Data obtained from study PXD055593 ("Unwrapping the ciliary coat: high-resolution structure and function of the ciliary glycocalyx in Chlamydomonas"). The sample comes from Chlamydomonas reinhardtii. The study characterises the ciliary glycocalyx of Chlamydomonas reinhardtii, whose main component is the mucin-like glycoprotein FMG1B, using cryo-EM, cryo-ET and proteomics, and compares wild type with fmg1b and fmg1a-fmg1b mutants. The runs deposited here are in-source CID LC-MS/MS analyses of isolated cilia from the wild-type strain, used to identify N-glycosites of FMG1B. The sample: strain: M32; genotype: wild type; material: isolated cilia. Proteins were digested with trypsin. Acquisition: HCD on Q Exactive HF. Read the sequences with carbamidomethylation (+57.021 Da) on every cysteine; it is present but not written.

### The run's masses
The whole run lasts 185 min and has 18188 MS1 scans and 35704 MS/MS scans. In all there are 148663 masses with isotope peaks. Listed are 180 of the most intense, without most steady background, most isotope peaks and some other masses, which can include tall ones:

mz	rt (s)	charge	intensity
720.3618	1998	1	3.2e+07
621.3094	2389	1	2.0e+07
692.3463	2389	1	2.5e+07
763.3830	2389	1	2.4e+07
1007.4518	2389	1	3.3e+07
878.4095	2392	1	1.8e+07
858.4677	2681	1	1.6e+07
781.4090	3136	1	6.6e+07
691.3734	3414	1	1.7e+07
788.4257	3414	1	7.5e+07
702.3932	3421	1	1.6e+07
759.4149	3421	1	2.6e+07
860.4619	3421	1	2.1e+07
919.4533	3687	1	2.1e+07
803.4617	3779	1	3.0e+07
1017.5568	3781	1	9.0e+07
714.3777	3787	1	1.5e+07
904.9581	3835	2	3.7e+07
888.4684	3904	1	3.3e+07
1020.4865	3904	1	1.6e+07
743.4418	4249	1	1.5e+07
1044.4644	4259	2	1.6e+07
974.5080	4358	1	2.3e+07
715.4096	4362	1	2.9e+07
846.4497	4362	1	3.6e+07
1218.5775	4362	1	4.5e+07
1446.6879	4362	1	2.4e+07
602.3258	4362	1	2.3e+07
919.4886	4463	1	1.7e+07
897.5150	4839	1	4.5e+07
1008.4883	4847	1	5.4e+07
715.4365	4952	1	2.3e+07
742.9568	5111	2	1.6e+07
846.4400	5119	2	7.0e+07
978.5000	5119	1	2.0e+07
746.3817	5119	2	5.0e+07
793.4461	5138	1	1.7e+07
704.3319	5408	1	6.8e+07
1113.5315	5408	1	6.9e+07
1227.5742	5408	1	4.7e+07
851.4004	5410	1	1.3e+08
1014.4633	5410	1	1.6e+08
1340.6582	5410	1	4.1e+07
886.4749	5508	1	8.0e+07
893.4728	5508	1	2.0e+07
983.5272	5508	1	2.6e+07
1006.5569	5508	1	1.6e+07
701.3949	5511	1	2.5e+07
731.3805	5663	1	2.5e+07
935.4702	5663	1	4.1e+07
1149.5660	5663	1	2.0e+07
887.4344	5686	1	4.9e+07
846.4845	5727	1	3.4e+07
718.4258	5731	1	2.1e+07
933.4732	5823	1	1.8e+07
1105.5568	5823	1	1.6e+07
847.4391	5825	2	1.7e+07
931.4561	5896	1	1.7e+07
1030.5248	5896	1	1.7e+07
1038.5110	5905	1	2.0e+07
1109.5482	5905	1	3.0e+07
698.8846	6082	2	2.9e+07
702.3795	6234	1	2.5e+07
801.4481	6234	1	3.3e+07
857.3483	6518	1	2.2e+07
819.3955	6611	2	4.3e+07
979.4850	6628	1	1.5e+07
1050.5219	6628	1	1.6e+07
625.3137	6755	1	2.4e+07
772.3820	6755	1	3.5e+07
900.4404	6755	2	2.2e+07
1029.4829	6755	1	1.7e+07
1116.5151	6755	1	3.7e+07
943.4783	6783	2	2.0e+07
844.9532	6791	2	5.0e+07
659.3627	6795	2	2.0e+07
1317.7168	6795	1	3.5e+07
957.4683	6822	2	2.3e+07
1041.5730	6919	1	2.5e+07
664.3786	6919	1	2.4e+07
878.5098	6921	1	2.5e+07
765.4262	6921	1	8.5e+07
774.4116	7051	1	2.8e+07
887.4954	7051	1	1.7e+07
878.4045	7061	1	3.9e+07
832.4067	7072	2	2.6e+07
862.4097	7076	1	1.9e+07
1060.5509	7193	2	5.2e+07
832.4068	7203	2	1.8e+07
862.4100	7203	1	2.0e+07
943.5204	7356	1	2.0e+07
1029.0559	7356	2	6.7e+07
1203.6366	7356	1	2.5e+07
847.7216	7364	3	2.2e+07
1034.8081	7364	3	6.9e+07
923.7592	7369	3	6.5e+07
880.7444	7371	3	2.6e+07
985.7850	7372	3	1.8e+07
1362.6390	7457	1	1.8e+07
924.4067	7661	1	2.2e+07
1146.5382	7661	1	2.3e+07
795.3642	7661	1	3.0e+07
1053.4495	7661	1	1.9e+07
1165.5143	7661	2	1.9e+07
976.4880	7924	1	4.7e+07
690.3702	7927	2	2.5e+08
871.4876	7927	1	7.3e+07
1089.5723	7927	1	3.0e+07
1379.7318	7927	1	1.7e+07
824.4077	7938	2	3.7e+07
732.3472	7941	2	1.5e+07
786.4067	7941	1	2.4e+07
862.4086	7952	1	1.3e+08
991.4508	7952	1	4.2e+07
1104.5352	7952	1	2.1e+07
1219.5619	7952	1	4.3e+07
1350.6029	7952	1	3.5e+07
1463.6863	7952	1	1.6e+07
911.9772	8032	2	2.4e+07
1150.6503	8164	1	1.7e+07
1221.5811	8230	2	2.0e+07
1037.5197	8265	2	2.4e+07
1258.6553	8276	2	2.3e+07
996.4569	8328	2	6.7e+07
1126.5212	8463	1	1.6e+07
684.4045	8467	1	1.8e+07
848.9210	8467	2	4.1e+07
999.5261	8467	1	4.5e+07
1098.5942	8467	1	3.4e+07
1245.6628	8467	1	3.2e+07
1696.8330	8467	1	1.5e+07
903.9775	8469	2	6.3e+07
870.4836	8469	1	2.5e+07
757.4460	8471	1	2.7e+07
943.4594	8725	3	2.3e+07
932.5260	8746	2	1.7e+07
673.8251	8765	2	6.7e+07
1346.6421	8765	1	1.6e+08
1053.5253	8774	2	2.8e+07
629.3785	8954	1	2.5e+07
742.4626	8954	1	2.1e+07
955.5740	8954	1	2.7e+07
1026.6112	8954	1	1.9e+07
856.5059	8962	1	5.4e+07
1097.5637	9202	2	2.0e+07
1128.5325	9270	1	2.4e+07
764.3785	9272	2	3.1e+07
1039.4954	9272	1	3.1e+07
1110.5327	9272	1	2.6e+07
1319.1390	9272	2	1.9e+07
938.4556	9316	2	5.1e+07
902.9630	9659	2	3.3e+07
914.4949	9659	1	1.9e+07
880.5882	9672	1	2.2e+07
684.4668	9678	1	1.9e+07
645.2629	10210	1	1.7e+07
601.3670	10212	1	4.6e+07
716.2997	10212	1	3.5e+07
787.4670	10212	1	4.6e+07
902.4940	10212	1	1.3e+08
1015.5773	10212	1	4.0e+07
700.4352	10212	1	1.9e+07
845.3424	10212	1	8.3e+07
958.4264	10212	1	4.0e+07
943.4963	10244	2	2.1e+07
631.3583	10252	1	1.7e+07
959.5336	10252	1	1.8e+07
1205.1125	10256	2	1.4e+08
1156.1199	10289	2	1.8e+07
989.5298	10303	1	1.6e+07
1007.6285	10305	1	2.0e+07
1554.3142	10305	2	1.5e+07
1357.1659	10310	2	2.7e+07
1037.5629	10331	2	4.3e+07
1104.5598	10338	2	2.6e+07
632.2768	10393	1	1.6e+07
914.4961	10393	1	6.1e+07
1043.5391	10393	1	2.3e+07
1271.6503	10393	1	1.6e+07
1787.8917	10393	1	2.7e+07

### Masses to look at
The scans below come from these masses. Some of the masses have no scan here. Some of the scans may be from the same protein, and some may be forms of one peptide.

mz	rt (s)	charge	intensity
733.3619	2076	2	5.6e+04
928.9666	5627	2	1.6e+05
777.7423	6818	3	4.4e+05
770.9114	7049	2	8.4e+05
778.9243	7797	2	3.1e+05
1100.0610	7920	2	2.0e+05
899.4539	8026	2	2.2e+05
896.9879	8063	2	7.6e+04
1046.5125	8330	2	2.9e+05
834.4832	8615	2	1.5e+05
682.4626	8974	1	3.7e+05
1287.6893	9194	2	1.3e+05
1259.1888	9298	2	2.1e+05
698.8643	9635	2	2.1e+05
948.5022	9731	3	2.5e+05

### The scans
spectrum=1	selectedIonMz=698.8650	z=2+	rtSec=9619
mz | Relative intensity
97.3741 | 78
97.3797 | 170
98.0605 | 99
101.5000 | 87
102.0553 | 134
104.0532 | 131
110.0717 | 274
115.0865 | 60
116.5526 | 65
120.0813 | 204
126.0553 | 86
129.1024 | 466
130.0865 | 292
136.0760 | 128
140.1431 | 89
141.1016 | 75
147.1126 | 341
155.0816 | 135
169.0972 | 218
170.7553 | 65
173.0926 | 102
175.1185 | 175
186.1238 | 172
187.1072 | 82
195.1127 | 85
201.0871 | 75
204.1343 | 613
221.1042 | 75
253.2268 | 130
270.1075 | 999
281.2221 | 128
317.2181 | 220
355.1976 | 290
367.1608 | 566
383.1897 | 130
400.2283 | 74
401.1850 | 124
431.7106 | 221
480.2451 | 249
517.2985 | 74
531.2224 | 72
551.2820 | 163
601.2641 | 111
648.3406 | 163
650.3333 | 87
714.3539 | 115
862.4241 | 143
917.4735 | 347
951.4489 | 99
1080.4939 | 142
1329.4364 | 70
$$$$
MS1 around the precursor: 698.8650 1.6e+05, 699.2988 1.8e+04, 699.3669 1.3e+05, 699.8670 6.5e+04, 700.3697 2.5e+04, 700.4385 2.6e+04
Peptide matches:
#1 PPGDLPAMTAELGK	0.99
Ion assignments: E immonium 102.0553; M immonium 104.0532; y1-H2O+ 129.1024; y1-NH3+ 130.0865; y1+ 147.1126; y2-H2O+ 186.1238; y2-NH3+ 187.1072; b2+ 195.1127; y2+ 204.1343; int(PGD) 270.1075; y3+ 317.2181; b4+ 367.1608; int(PGDL) 383.1897; int(PAMT) 401.1850; b5+ 480.2451; y5+ 517.2985; int(PGDLPA) 551.2820; int(PAMTAE) 601.2641; b7+ 648.3406; y13++ 650.3333; y9+ 917.4735; b11+ 1080.4939

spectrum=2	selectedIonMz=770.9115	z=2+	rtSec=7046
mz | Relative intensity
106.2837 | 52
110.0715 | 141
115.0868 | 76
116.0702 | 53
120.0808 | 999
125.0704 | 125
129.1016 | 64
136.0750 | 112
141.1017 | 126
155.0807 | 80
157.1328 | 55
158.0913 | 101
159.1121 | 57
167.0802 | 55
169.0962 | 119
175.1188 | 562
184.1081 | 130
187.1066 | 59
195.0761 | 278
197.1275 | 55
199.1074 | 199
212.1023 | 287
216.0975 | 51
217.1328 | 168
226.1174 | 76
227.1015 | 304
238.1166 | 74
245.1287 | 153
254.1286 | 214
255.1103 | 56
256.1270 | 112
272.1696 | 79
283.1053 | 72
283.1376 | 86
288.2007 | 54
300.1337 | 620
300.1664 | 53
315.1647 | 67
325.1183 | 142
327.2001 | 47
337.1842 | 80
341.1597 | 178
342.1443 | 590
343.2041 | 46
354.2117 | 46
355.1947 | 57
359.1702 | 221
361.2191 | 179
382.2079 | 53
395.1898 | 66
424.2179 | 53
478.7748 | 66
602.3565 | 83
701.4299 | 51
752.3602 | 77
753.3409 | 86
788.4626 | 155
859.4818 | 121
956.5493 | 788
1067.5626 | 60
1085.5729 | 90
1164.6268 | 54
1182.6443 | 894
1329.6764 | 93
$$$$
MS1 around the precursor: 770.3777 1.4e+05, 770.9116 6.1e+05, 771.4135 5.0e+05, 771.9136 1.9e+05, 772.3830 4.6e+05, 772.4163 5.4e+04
Peptide matches:
#1 NPFPEPASVSVQLR	0.99
Ion assignments: F immonium 120.0808; int(PA-CO) 141.1017; y1-NH3+ 158.0913; int(SV-CO) 159.1121; int(PA) 169.0962; y1+ 175.1188; a2+ 184.1081; int(SV) 187.1066; b2-NH3+ 195.0761; int(PE-CO) 199.1074; b2+ 212.1023; int(PF-CO) 217.1328; int(PE) 227.1015; int(PAS-H2O) 238.1166; int(PF) 245.1287; int(PAS) 256.1270; y2+ 288.2007; int(SVQ) 315.1647; b3-H2O+ 341.1597; b3-NH3+ 342.1443; int(PASV) 355.1947; b3+ 359.1702; int(PEPA) 395.1898; y9++ 478.7748; y5+ 602.3565; y6+ 701.4299; y7+ 788.4626; y9+ 956.5493; y11-H2O+ 1164.6268; y11+ 1182.6443

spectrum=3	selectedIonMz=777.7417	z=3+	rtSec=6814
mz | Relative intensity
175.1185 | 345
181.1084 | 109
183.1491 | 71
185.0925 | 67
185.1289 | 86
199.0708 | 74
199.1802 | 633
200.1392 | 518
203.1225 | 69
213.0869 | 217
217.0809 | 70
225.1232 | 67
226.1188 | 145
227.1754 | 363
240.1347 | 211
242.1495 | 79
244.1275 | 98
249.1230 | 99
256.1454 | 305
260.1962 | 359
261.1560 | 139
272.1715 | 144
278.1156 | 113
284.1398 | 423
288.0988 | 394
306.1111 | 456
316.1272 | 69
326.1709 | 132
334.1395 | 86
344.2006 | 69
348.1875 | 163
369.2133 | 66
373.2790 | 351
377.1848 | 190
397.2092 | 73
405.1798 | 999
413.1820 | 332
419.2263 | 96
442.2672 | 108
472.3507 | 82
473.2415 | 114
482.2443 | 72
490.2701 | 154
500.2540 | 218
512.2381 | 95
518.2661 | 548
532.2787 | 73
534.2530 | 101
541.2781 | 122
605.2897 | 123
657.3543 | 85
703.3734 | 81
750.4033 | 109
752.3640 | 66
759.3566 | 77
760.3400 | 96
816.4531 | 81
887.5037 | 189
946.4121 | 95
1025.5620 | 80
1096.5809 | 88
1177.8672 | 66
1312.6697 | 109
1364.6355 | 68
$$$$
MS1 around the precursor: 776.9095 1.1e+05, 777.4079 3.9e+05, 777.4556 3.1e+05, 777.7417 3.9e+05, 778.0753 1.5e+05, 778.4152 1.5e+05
Peptide matches:
#1 LLAKPWEKPDLADTFADASNK isolated at M+1	0.90
Ion assignments: a2+ 199.1802; b2+ 227.1754; y2-NH3+ 244.1275; y2+ 261.1560; y3+ 348.1875; y4+ 419.2263; y5+ 534.2530; y6+ 605.2897; y7+ 752.3640; y13+ 1364.6355

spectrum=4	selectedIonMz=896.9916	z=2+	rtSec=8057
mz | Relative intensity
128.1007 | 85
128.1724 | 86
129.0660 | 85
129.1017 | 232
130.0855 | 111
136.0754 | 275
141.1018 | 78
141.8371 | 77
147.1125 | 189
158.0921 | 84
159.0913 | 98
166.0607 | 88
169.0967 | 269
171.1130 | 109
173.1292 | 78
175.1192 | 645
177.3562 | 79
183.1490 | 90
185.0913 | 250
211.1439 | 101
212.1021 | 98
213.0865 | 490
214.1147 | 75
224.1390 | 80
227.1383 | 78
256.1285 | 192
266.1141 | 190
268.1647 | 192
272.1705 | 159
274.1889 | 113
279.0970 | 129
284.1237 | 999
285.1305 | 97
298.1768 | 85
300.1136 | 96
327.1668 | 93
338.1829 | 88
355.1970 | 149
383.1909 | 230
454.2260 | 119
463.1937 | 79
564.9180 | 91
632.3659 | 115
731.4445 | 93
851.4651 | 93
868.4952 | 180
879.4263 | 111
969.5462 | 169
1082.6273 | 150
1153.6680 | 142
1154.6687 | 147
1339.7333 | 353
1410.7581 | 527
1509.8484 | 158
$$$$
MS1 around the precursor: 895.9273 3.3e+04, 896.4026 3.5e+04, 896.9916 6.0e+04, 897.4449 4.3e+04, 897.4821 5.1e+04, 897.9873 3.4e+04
Peptide matches:
#1 DPAVAGEALTHVLTTAAR	0.99
Ion assignments: int(AG) 129.0660; int(PA-CO) 141.1018; y1-NH3+ 158.0921; int(PA) 169.0967; int(AV) 171.1130; y1+ 175.1192; a2+ 185.0913; b2+ 213.0865; a3+ 256.1285; b3-H2O+ 266.1141; int(PAV) 268.1647; b3+ 284.1237; int(THV) 338.1829; a4+ 355.1970; b4+ 383.1909; b5+ 454.2260; y6+ 632.3659; y7+ 731.4445; y8-NH3+ 851.4651; y8+ 868.4952; y9+ 969.5462; y10+ 1082.6273; y11+ 1153.6680; y11+ 13C 1154.6687; y13+ 1339.7333; y14+ 1410.7581; y15+ 1509.8484

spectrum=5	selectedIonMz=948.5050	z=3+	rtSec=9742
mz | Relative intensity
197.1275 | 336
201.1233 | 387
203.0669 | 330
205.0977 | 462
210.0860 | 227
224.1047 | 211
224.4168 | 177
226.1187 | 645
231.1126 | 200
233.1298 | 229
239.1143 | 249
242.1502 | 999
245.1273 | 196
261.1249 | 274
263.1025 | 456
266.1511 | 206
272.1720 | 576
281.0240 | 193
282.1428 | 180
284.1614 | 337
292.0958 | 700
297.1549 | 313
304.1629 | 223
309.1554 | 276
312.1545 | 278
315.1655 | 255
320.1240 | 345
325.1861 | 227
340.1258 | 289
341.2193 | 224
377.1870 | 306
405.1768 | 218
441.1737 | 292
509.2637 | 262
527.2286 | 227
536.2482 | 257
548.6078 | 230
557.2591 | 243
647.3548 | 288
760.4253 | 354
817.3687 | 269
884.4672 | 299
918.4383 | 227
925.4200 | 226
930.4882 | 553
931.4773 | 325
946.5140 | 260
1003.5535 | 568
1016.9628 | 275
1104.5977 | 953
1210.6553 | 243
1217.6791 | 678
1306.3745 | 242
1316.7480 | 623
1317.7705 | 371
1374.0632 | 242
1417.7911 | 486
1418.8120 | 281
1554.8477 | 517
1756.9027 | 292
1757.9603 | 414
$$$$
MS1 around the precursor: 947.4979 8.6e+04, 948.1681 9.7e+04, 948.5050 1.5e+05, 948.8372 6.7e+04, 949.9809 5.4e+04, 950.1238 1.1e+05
Peptide matches:
#1 LAGFDSPVWLSDHTVITGSVLQGTVSR isolated at M+1	0.90
Ion assignments: b3+ 242.1502; y2-NH3+ 245.1273; int(SPV-H2O) 266.1511; int(SPV) 284.1614; int(GFD) 320.1240; int(SDH) 340.1258; int(VLQ) 341.2193; int(SDHT) 441.1737; y6+ 647.3548; y7+ 760.4253; y9+ 946.5140; y10+ 1003.5535; y11+ 1104.5977; y12+ 1217.6791; y13+ 1316.7480; y14+ 1417.7911; y15+ 1554.8477; y17+ 1756.9027

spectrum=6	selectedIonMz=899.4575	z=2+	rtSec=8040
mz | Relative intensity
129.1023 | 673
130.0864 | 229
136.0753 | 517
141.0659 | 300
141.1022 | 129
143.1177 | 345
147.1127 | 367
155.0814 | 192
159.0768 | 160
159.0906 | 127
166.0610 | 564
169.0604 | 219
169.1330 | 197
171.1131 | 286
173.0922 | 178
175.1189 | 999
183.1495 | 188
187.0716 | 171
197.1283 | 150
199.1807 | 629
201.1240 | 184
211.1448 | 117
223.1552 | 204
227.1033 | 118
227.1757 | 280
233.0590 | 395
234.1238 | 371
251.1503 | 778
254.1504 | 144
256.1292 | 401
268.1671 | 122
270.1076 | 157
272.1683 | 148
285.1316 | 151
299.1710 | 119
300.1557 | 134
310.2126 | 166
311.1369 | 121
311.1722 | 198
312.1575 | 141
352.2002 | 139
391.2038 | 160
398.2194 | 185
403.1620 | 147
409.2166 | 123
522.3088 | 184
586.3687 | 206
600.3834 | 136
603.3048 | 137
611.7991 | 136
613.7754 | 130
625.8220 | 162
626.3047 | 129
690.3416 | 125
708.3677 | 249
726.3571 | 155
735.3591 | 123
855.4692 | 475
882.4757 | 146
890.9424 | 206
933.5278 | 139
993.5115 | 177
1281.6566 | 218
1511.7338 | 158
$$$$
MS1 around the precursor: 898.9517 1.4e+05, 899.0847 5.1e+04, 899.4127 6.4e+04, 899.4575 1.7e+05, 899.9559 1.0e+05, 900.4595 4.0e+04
Peptide matches: unknown

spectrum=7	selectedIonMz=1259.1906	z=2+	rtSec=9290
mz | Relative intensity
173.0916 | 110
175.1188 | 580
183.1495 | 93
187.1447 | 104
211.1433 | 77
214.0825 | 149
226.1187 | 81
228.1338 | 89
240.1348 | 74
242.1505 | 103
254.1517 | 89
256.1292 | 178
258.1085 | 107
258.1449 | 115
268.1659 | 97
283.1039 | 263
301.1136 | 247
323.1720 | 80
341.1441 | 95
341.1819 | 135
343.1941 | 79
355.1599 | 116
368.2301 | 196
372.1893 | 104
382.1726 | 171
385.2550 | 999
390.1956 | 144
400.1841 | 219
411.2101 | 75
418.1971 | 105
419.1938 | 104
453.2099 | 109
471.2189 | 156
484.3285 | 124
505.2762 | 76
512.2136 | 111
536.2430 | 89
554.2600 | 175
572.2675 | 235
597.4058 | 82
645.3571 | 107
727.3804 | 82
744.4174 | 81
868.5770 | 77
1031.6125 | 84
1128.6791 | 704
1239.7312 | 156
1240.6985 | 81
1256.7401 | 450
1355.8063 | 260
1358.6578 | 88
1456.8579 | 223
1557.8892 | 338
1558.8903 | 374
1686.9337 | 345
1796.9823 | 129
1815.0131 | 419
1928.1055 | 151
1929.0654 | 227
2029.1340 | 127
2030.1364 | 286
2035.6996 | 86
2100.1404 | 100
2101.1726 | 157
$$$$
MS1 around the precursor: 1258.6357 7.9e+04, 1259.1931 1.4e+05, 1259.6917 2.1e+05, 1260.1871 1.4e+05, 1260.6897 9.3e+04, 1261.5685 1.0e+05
Peptide matches:
#1 SGSSVATIQETTVQPYGTLLVPLR	0.99
Ion assignments: int(AT) 173.0916; y1+ 175.1188; int(PL-CO) 183.1495; int(PL) 211.1433; b3-H2O+ 214.0825; int(QP) 226.1187; int(VQ) 228.1338; int(SVA-H2O) 240.1348; int(IQ) 242.1505; int(QE) 258.1085; int(SVA) 258.1449; b4-H2O+ 301.1136; y3-NH3+ 368.2301; y3+ 385.2550; a5+ 390.1956; b5-H2O+ 400.1841; b5+ 418.1971; int(PYGT) 419.1938; b6-H2O+ 471.2189; y4+ 484.3285; b7-H2O+ 572.2675; y5+ 597.4058; int(PYGTLL) 645.3571; y8+ 868.5770; y9+ 1031.6125; y10+ 1128.6791; y11-NH3+ 1239.7312; y11+ 1256.7401; y12+ 1355.8063; y13+ 1456.8579; y14+ 1557.8892; y14+ 13C 1558.8903; y15+ 1686.9337; y16-H2O+ 1796.9823; y16+ 1815.0131; y17+ 1928.1055; y18+ 2029.1340; y18+ 13C 2030.1364; y19+ 2100.1404

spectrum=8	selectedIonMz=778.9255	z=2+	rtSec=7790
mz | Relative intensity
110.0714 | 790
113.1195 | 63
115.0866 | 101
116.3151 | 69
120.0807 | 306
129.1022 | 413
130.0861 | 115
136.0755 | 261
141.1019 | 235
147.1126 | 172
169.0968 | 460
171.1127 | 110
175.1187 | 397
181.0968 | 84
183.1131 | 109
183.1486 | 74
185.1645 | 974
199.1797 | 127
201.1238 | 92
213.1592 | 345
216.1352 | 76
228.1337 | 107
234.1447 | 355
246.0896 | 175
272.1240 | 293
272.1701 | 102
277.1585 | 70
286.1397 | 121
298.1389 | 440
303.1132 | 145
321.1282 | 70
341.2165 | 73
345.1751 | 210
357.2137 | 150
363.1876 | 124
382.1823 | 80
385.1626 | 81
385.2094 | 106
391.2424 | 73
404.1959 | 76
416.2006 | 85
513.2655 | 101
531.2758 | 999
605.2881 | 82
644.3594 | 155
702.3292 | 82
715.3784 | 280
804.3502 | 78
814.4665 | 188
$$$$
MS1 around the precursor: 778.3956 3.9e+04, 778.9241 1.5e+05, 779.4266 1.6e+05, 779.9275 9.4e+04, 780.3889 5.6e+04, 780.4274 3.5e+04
Peptide matches:
#1 IVGDLNMGLLPAESK	0.99
Ion assignments: y1-H2O+ 129.1022; y1-NH3+ 130.0861; y1+ 147.1126; a2+ 185.1645; b2+ 213.1592; y2-H2O+ 216.1352; y2+ 234.1447; int(VGD) 272.1240; int(GDL) 286.1397; int(PAE) 298.1389; int(NMG) 303.1132; y3-H2O+ 345.1751; a4+ 357.2137; y3+ 363.1876; b4+ 385.2094; y5-H2O+ 513.2655; y5+ 531.2758; y6+ 644.3594; y8+ 814.4665

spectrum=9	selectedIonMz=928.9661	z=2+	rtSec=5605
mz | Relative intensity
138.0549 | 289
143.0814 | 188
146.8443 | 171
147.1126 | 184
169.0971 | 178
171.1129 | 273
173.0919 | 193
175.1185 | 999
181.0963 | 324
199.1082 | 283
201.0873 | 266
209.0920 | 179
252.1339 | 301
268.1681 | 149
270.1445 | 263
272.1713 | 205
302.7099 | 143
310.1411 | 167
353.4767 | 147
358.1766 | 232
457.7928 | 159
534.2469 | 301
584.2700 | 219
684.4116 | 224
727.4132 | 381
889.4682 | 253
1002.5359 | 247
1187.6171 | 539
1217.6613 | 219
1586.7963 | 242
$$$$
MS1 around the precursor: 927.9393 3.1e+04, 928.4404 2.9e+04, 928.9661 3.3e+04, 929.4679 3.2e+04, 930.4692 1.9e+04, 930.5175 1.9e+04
Peptide matches:
#1 AAEPTAEGQIIIECQAR	0.90
Ion assignments: b2+ 143.0814; y1+ 175.1185; int(PTA-H2O) 252.1339; int(PTA) 270.1445; y4+ 534.2469; int(PTAEGQ) 584.2700; y8+ 1002.5359; y10+ 1187.6171

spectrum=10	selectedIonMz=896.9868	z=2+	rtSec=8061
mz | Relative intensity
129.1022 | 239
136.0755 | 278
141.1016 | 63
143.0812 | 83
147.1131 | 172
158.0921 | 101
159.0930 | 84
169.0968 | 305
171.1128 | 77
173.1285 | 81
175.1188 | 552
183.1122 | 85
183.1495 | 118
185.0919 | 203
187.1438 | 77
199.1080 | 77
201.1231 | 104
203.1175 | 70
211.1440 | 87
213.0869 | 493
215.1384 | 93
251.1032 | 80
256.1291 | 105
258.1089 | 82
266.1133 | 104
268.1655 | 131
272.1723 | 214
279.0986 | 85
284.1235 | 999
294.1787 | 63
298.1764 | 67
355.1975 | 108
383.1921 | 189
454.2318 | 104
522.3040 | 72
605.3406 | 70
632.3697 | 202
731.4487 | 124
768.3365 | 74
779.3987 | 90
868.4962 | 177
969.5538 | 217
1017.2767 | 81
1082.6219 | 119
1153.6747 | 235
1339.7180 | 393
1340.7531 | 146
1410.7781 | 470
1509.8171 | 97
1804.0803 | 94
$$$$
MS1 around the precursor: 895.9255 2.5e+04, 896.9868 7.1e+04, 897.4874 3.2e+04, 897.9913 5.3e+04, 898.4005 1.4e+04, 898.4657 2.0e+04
The same precursor as scan 4 and at about the same time. Shared peaks include scan 4's y7+, y8+, y9+, y10+, y11+, y13+, y14+ and y15+.
Peptide matches:
#1 DPAVAGEALTHVLTTAAR	0.99
Ion assignments: int(PA-CO) 141.1016; int(AA) 143.0812; y1-NH3+ 158.0921; int(PA) 169.0968; int(AV) 171.1128; y1+ 175.1188; a2+ 185.0919; int(LT-CO) 187.1438; b2+ 213.0869; int(LT) 215.1384; a3+ 256.1291; int(AGE) 258.1089; b3-H2O+ 266.1133; int(PAV) 268.1655; b3+ 284.1235; a4+ 355.1975; b4+ 383.1921; b5+ 454.2318; y6+ 632.3697; y7+ 731.4487; y8+ 868.4962; y9+ 969.5538; y10+ 1082.6219; y11+ 1153.6747; y13+ 1339.7180; y14+ 1410.7781; y15+ 1509.8171

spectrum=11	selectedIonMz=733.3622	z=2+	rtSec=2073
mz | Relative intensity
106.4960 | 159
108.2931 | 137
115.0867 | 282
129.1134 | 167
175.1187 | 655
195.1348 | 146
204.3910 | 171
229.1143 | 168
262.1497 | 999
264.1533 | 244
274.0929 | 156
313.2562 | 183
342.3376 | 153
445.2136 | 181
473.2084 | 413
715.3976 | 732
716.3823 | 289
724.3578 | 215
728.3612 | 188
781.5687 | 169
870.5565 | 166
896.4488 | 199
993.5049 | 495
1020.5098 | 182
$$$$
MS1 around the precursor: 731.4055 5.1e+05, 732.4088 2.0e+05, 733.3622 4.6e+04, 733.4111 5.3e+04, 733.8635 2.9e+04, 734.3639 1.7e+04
Peptide matches:
#1 GGSDRPPAPGASGPSR	0.90
Ion assignments: R immonium 129.1134; y1+ 175.1187; y2+ 262.1497; a5+ 445.2136; b5+ 473.2084; precursor-H2O++ 724.3578; y8+ 728.3612; y10+ 896.4488; y11+ 993.5049

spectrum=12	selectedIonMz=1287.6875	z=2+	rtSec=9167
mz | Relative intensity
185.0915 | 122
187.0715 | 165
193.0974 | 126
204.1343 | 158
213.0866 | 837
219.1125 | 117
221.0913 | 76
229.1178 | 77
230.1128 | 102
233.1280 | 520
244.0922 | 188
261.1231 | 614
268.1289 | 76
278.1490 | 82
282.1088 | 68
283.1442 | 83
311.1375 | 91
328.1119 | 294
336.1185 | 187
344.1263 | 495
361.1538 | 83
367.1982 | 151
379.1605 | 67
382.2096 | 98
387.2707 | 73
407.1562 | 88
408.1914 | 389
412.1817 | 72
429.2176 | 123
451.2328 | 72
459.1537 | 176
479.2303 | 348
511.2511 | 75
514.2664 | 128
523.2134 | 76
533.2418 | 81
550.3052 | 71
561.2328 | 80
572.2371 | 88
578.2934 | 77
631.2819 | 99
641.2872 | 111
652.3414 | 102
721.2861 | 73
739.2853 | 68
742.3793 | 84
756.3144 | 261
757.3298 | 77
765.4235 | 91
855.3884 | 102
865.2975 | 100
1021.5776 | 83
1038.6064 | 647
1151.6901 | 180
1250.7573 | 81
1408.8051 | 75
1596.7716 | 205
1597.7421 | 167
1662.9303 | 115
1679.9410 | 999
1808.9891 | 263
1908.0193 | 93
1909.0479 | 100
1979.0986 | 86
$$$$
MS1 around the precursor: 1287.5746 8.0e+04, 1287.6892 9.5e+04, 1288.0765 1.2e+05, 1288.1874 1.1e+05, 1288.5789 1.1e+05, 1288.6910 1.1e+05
Peptide matches:
#1 STPYFAVEPSSGTVLPGGNVQVLVR	0.90
Ion assignments: b3-H2O+ 268.1289; y3+ 387.2707; int(PYF) 408.1914; int(PYFA) 479.2303; int(PYFAV) 578.2934; y10-NH3+ 1021.5776; y10+ 1038.6064; y11+ 1151.6901; y12+ 1250.7573; y17-NH3+ 1662.9303; y17+ 1679.9410; y18+ 1808.9891; y20+ 1979.0986
Apparently also in the isolation window: DAGYDPDMIPGINSGDDVVEFYGK/2 at m/z 1287.58, with b2+ 187.0715; y2+ 204.1343; b3+ 244.0922; y3+ 367.1982; b4+ 407.1562; y4+ 514.2664; y6+ 742.3793; b8+ 865.2975

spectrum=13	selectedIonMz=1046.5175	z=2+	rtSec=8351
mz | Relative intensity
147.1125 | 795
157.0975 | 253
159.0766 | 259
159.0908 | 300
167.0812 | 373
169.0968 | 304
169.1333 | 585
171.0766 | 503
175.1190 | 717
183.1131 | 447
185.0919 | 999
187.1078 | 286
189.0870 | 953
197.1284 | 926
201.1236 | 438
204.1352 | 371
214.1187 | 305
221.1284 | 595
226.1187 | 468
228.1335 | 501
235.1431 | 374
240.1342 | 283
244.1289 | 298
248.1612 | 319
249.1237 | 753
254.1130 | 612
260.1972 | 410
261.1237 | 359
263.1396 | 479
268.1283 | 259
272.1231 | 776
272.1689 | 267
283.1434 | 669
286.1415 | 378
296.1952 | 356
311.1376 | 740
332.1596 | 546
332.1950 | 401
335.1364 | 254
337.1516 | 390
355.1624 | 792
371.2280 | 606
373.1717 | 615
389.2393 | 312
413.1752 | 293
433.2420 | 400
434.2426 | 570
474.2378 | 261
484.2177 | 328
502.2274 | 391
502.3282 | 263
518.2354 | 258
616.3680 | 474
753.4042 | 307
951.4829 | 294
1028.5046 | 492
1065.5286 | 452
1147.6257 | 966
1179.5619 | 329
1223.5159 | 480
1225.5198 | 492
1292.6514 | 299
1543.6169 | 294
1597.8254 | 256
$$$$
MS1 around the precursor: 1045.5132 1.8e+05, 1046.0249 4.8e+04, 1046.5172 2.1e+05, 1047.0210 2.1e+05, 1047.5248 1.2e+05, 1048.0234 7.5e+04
Peptide matches:
#1 STTTFYVLNNGYDNLELK	0.99
Ion assignments: y1+ 147.1125; b2-H2O+ 171.0766; b2+ 189.0870; y2+ 260.1972; b3-H2O+ 272.1231; int(NGY) 335.1364; y3-H2O+ 371.2280; b4-H2O+ 373.1717; y3+ 389.2393; y4+ 502.3282; y5+ 616.3680; y8+ 951.4829; y9+ 1065.5286; y10+ 1179.5619; y11+ 1292.6514

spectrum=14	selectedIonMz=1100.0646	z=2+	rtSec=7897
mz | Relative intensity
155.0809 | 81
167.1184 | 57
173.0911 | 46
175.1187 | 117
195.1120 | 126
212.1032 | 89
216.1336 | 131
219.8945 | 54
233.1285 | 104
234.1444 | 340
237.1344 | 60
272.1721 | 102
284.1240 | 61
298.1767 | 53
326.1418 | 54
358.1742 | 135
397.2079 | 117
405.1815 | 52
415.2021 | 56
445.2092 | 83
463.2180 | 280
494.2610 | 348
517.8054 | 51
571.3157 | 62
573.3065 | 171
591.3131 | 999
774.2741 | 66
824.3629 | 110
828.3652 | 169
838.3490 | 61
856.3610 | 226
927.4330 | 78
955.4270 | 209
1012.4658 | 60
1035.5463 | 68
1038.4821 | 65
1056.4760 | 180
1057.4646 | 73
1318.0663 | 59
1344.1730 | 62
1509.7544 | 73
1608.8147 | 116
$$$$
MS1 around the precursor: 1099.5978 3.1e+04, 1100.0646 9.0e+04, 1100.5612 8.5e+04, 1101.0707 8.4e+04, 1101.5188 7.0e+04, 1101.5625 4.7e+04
Peptide matches:
#1 STGDNPFHVTPLSGVVPPYSK	0.90
Ion assignments: int(PP-CO) 167.1184; int(PP) 195.1120; int(NP) 212.1032; y2-H2O+ 216.1336; y2+ 234.1444; int(HV) 237.1344; int(VTP) 298.1767; int(PPY) 358.1742; y3+ 397.2079; int(PPYS) 445.2092; y4+ 494.2610; y5-H2O+ 573.3065; y5+ 591.3131; a8+ 828.3652; b8-H2O+ 838.3490; b8+ 856.3610; a9+ 927.4330; b9+ 955.4270; b10+ 1056.4760; b16+ 1608.8147

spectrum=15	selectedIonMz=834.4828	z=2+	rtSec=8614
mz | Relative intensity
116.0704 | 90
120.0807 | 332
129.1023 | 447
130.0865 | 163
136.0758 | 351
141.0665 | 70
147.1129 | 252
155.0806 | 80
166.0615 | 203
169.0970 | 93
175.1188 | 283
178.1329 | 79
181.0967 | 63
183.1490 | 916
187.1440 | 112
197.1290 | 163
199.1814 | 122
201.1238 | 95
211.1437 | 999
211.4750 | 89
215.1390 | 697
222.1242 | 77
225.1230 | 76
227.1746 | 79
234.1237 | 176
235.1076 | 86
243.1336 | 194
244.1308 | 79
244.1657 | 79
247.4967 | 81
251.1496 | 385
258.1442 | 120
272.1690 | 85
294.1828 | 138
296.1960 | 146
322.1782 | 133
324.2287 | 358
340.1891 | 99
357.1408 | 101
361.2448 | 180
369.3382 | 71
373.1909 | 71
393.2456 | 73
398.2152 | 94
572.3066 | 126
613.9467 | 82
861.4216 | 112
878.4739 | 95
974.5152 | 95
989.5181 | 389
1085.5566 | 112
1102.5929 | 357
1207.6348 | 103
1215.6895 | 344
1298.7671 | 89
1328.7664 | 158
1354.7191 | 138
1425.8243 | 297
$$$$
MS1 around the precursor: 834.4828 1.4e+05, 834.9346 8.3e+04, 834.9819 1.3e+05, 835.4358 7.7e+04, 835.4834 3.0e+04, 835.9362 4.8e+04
Peptide matches:
#1 ELPLLLNFRPAEQK	0.99
Ion assignments: F immonium 120.0807; y1-H2O+ 129.1023; y1-NH3+ 130.0865; y1+ 147.1129; a2+ 215.1390; b2-H2O+ 225.1230; b2+ 243.1336; y2-NH3+ 258.1442; b3-H2O+ 322.1782; int(LPL) 324.2287; b3+ 340.1891; y5+ 572.3066; y8+ 989.5181; y9-NH3+ 1085.5566; y9+ 1102.5929; y10+ 1215.6895; y11+ 1328.7664; y12+ 1425.8243

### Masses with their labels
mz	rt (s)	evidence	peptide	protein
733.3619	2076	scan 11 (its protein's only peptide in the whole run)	GGSDRPPAPGASGPSR	Uncharacterized protein (A0A2K3DZJ7) (rests on one peptide)
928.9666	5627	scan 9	AAEPTAEGQIIIECQAR	Calponin-homology (CH) domain-containing protein (A0A2K3CP55)
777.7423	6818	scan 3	LLAKPWEKPDLADTFADASNK isolated at M+1	Calponin-homology (CH) domain-containing protein (A0A2K3CP55)
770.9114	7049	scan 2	NPFPEPASVSVQLR	Calponin-homology (CH) domain-containing protein (A0A2K3CP55)
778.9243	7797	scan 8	IVGDLNMGLLPAESK	Calponin-homology (CH) domain-containing protein (A0A2K3CP55)
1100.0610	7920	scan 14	STGDNPFHVTPLSGVVPPYSK	Calponin-homology (CH) domain-containing protein (A0A2K3CP55)
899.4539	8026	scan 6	unassigned	-
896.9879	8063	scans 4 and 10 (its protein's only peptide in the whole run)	DPAVAGEALTHVLTTAAR	Uncharacterized protein (A0A2K3DP09) (rests on one peptide)
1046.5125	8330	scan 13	STTTFYVLNNGYDNLELK	Calponin-homology (CH) domain-containing protein (A0A2K3CP55)
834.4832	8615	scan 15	ELPLLLNFRPAEQK	Calponin-homology (CH) domain-containing protein (A0A2K3CP55)
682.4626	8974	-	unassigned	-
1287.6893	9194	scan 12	STPYFAVEPSSGTVLPGGNVQVLVR	Calponin-homology (CH) domain-containing protein (A0A2K3CP55)
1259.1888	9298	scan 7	SGSSVATIQETTVQPYGTLLVPLR	Calponin-homology (CH) domain-containing protein (A0A2K3CP55)
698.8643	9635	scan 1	PPGDLPAMTAELGK	Calponin-homology (CH) domain-containing protein (A0A2K3CP55)
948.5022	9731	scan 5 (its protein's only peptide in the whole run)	LAGFDSPVWLSDHTVITGSVLQGTVSR isolated at M+1	Uncharacterized protein (A0A2K3DZJ7) (rests on one peptide)

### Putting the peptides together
- Scans 1, 2, 3, 7, 8, 9, 12, 13, 14 and 15: 10 peptides of Calponin-homology (CH) domain-containing protein (CHLRE_17g704300v5, A0A2K3CP55). These scans cover residues 111-125, 292-312, 412-436, 518-538, 1078-1091, 1265-1282, 2202-2218, 2395-2408, 2515-2528 and 2591-2614 of its 2939 residues.
- Scans 5 and 11: 2 peptides of Uncharacterized protein (CHLRE_03g199871v5, A0A2K3DZJ7). These scans cover residues 285-311 and 968-983 of its 1315 residues.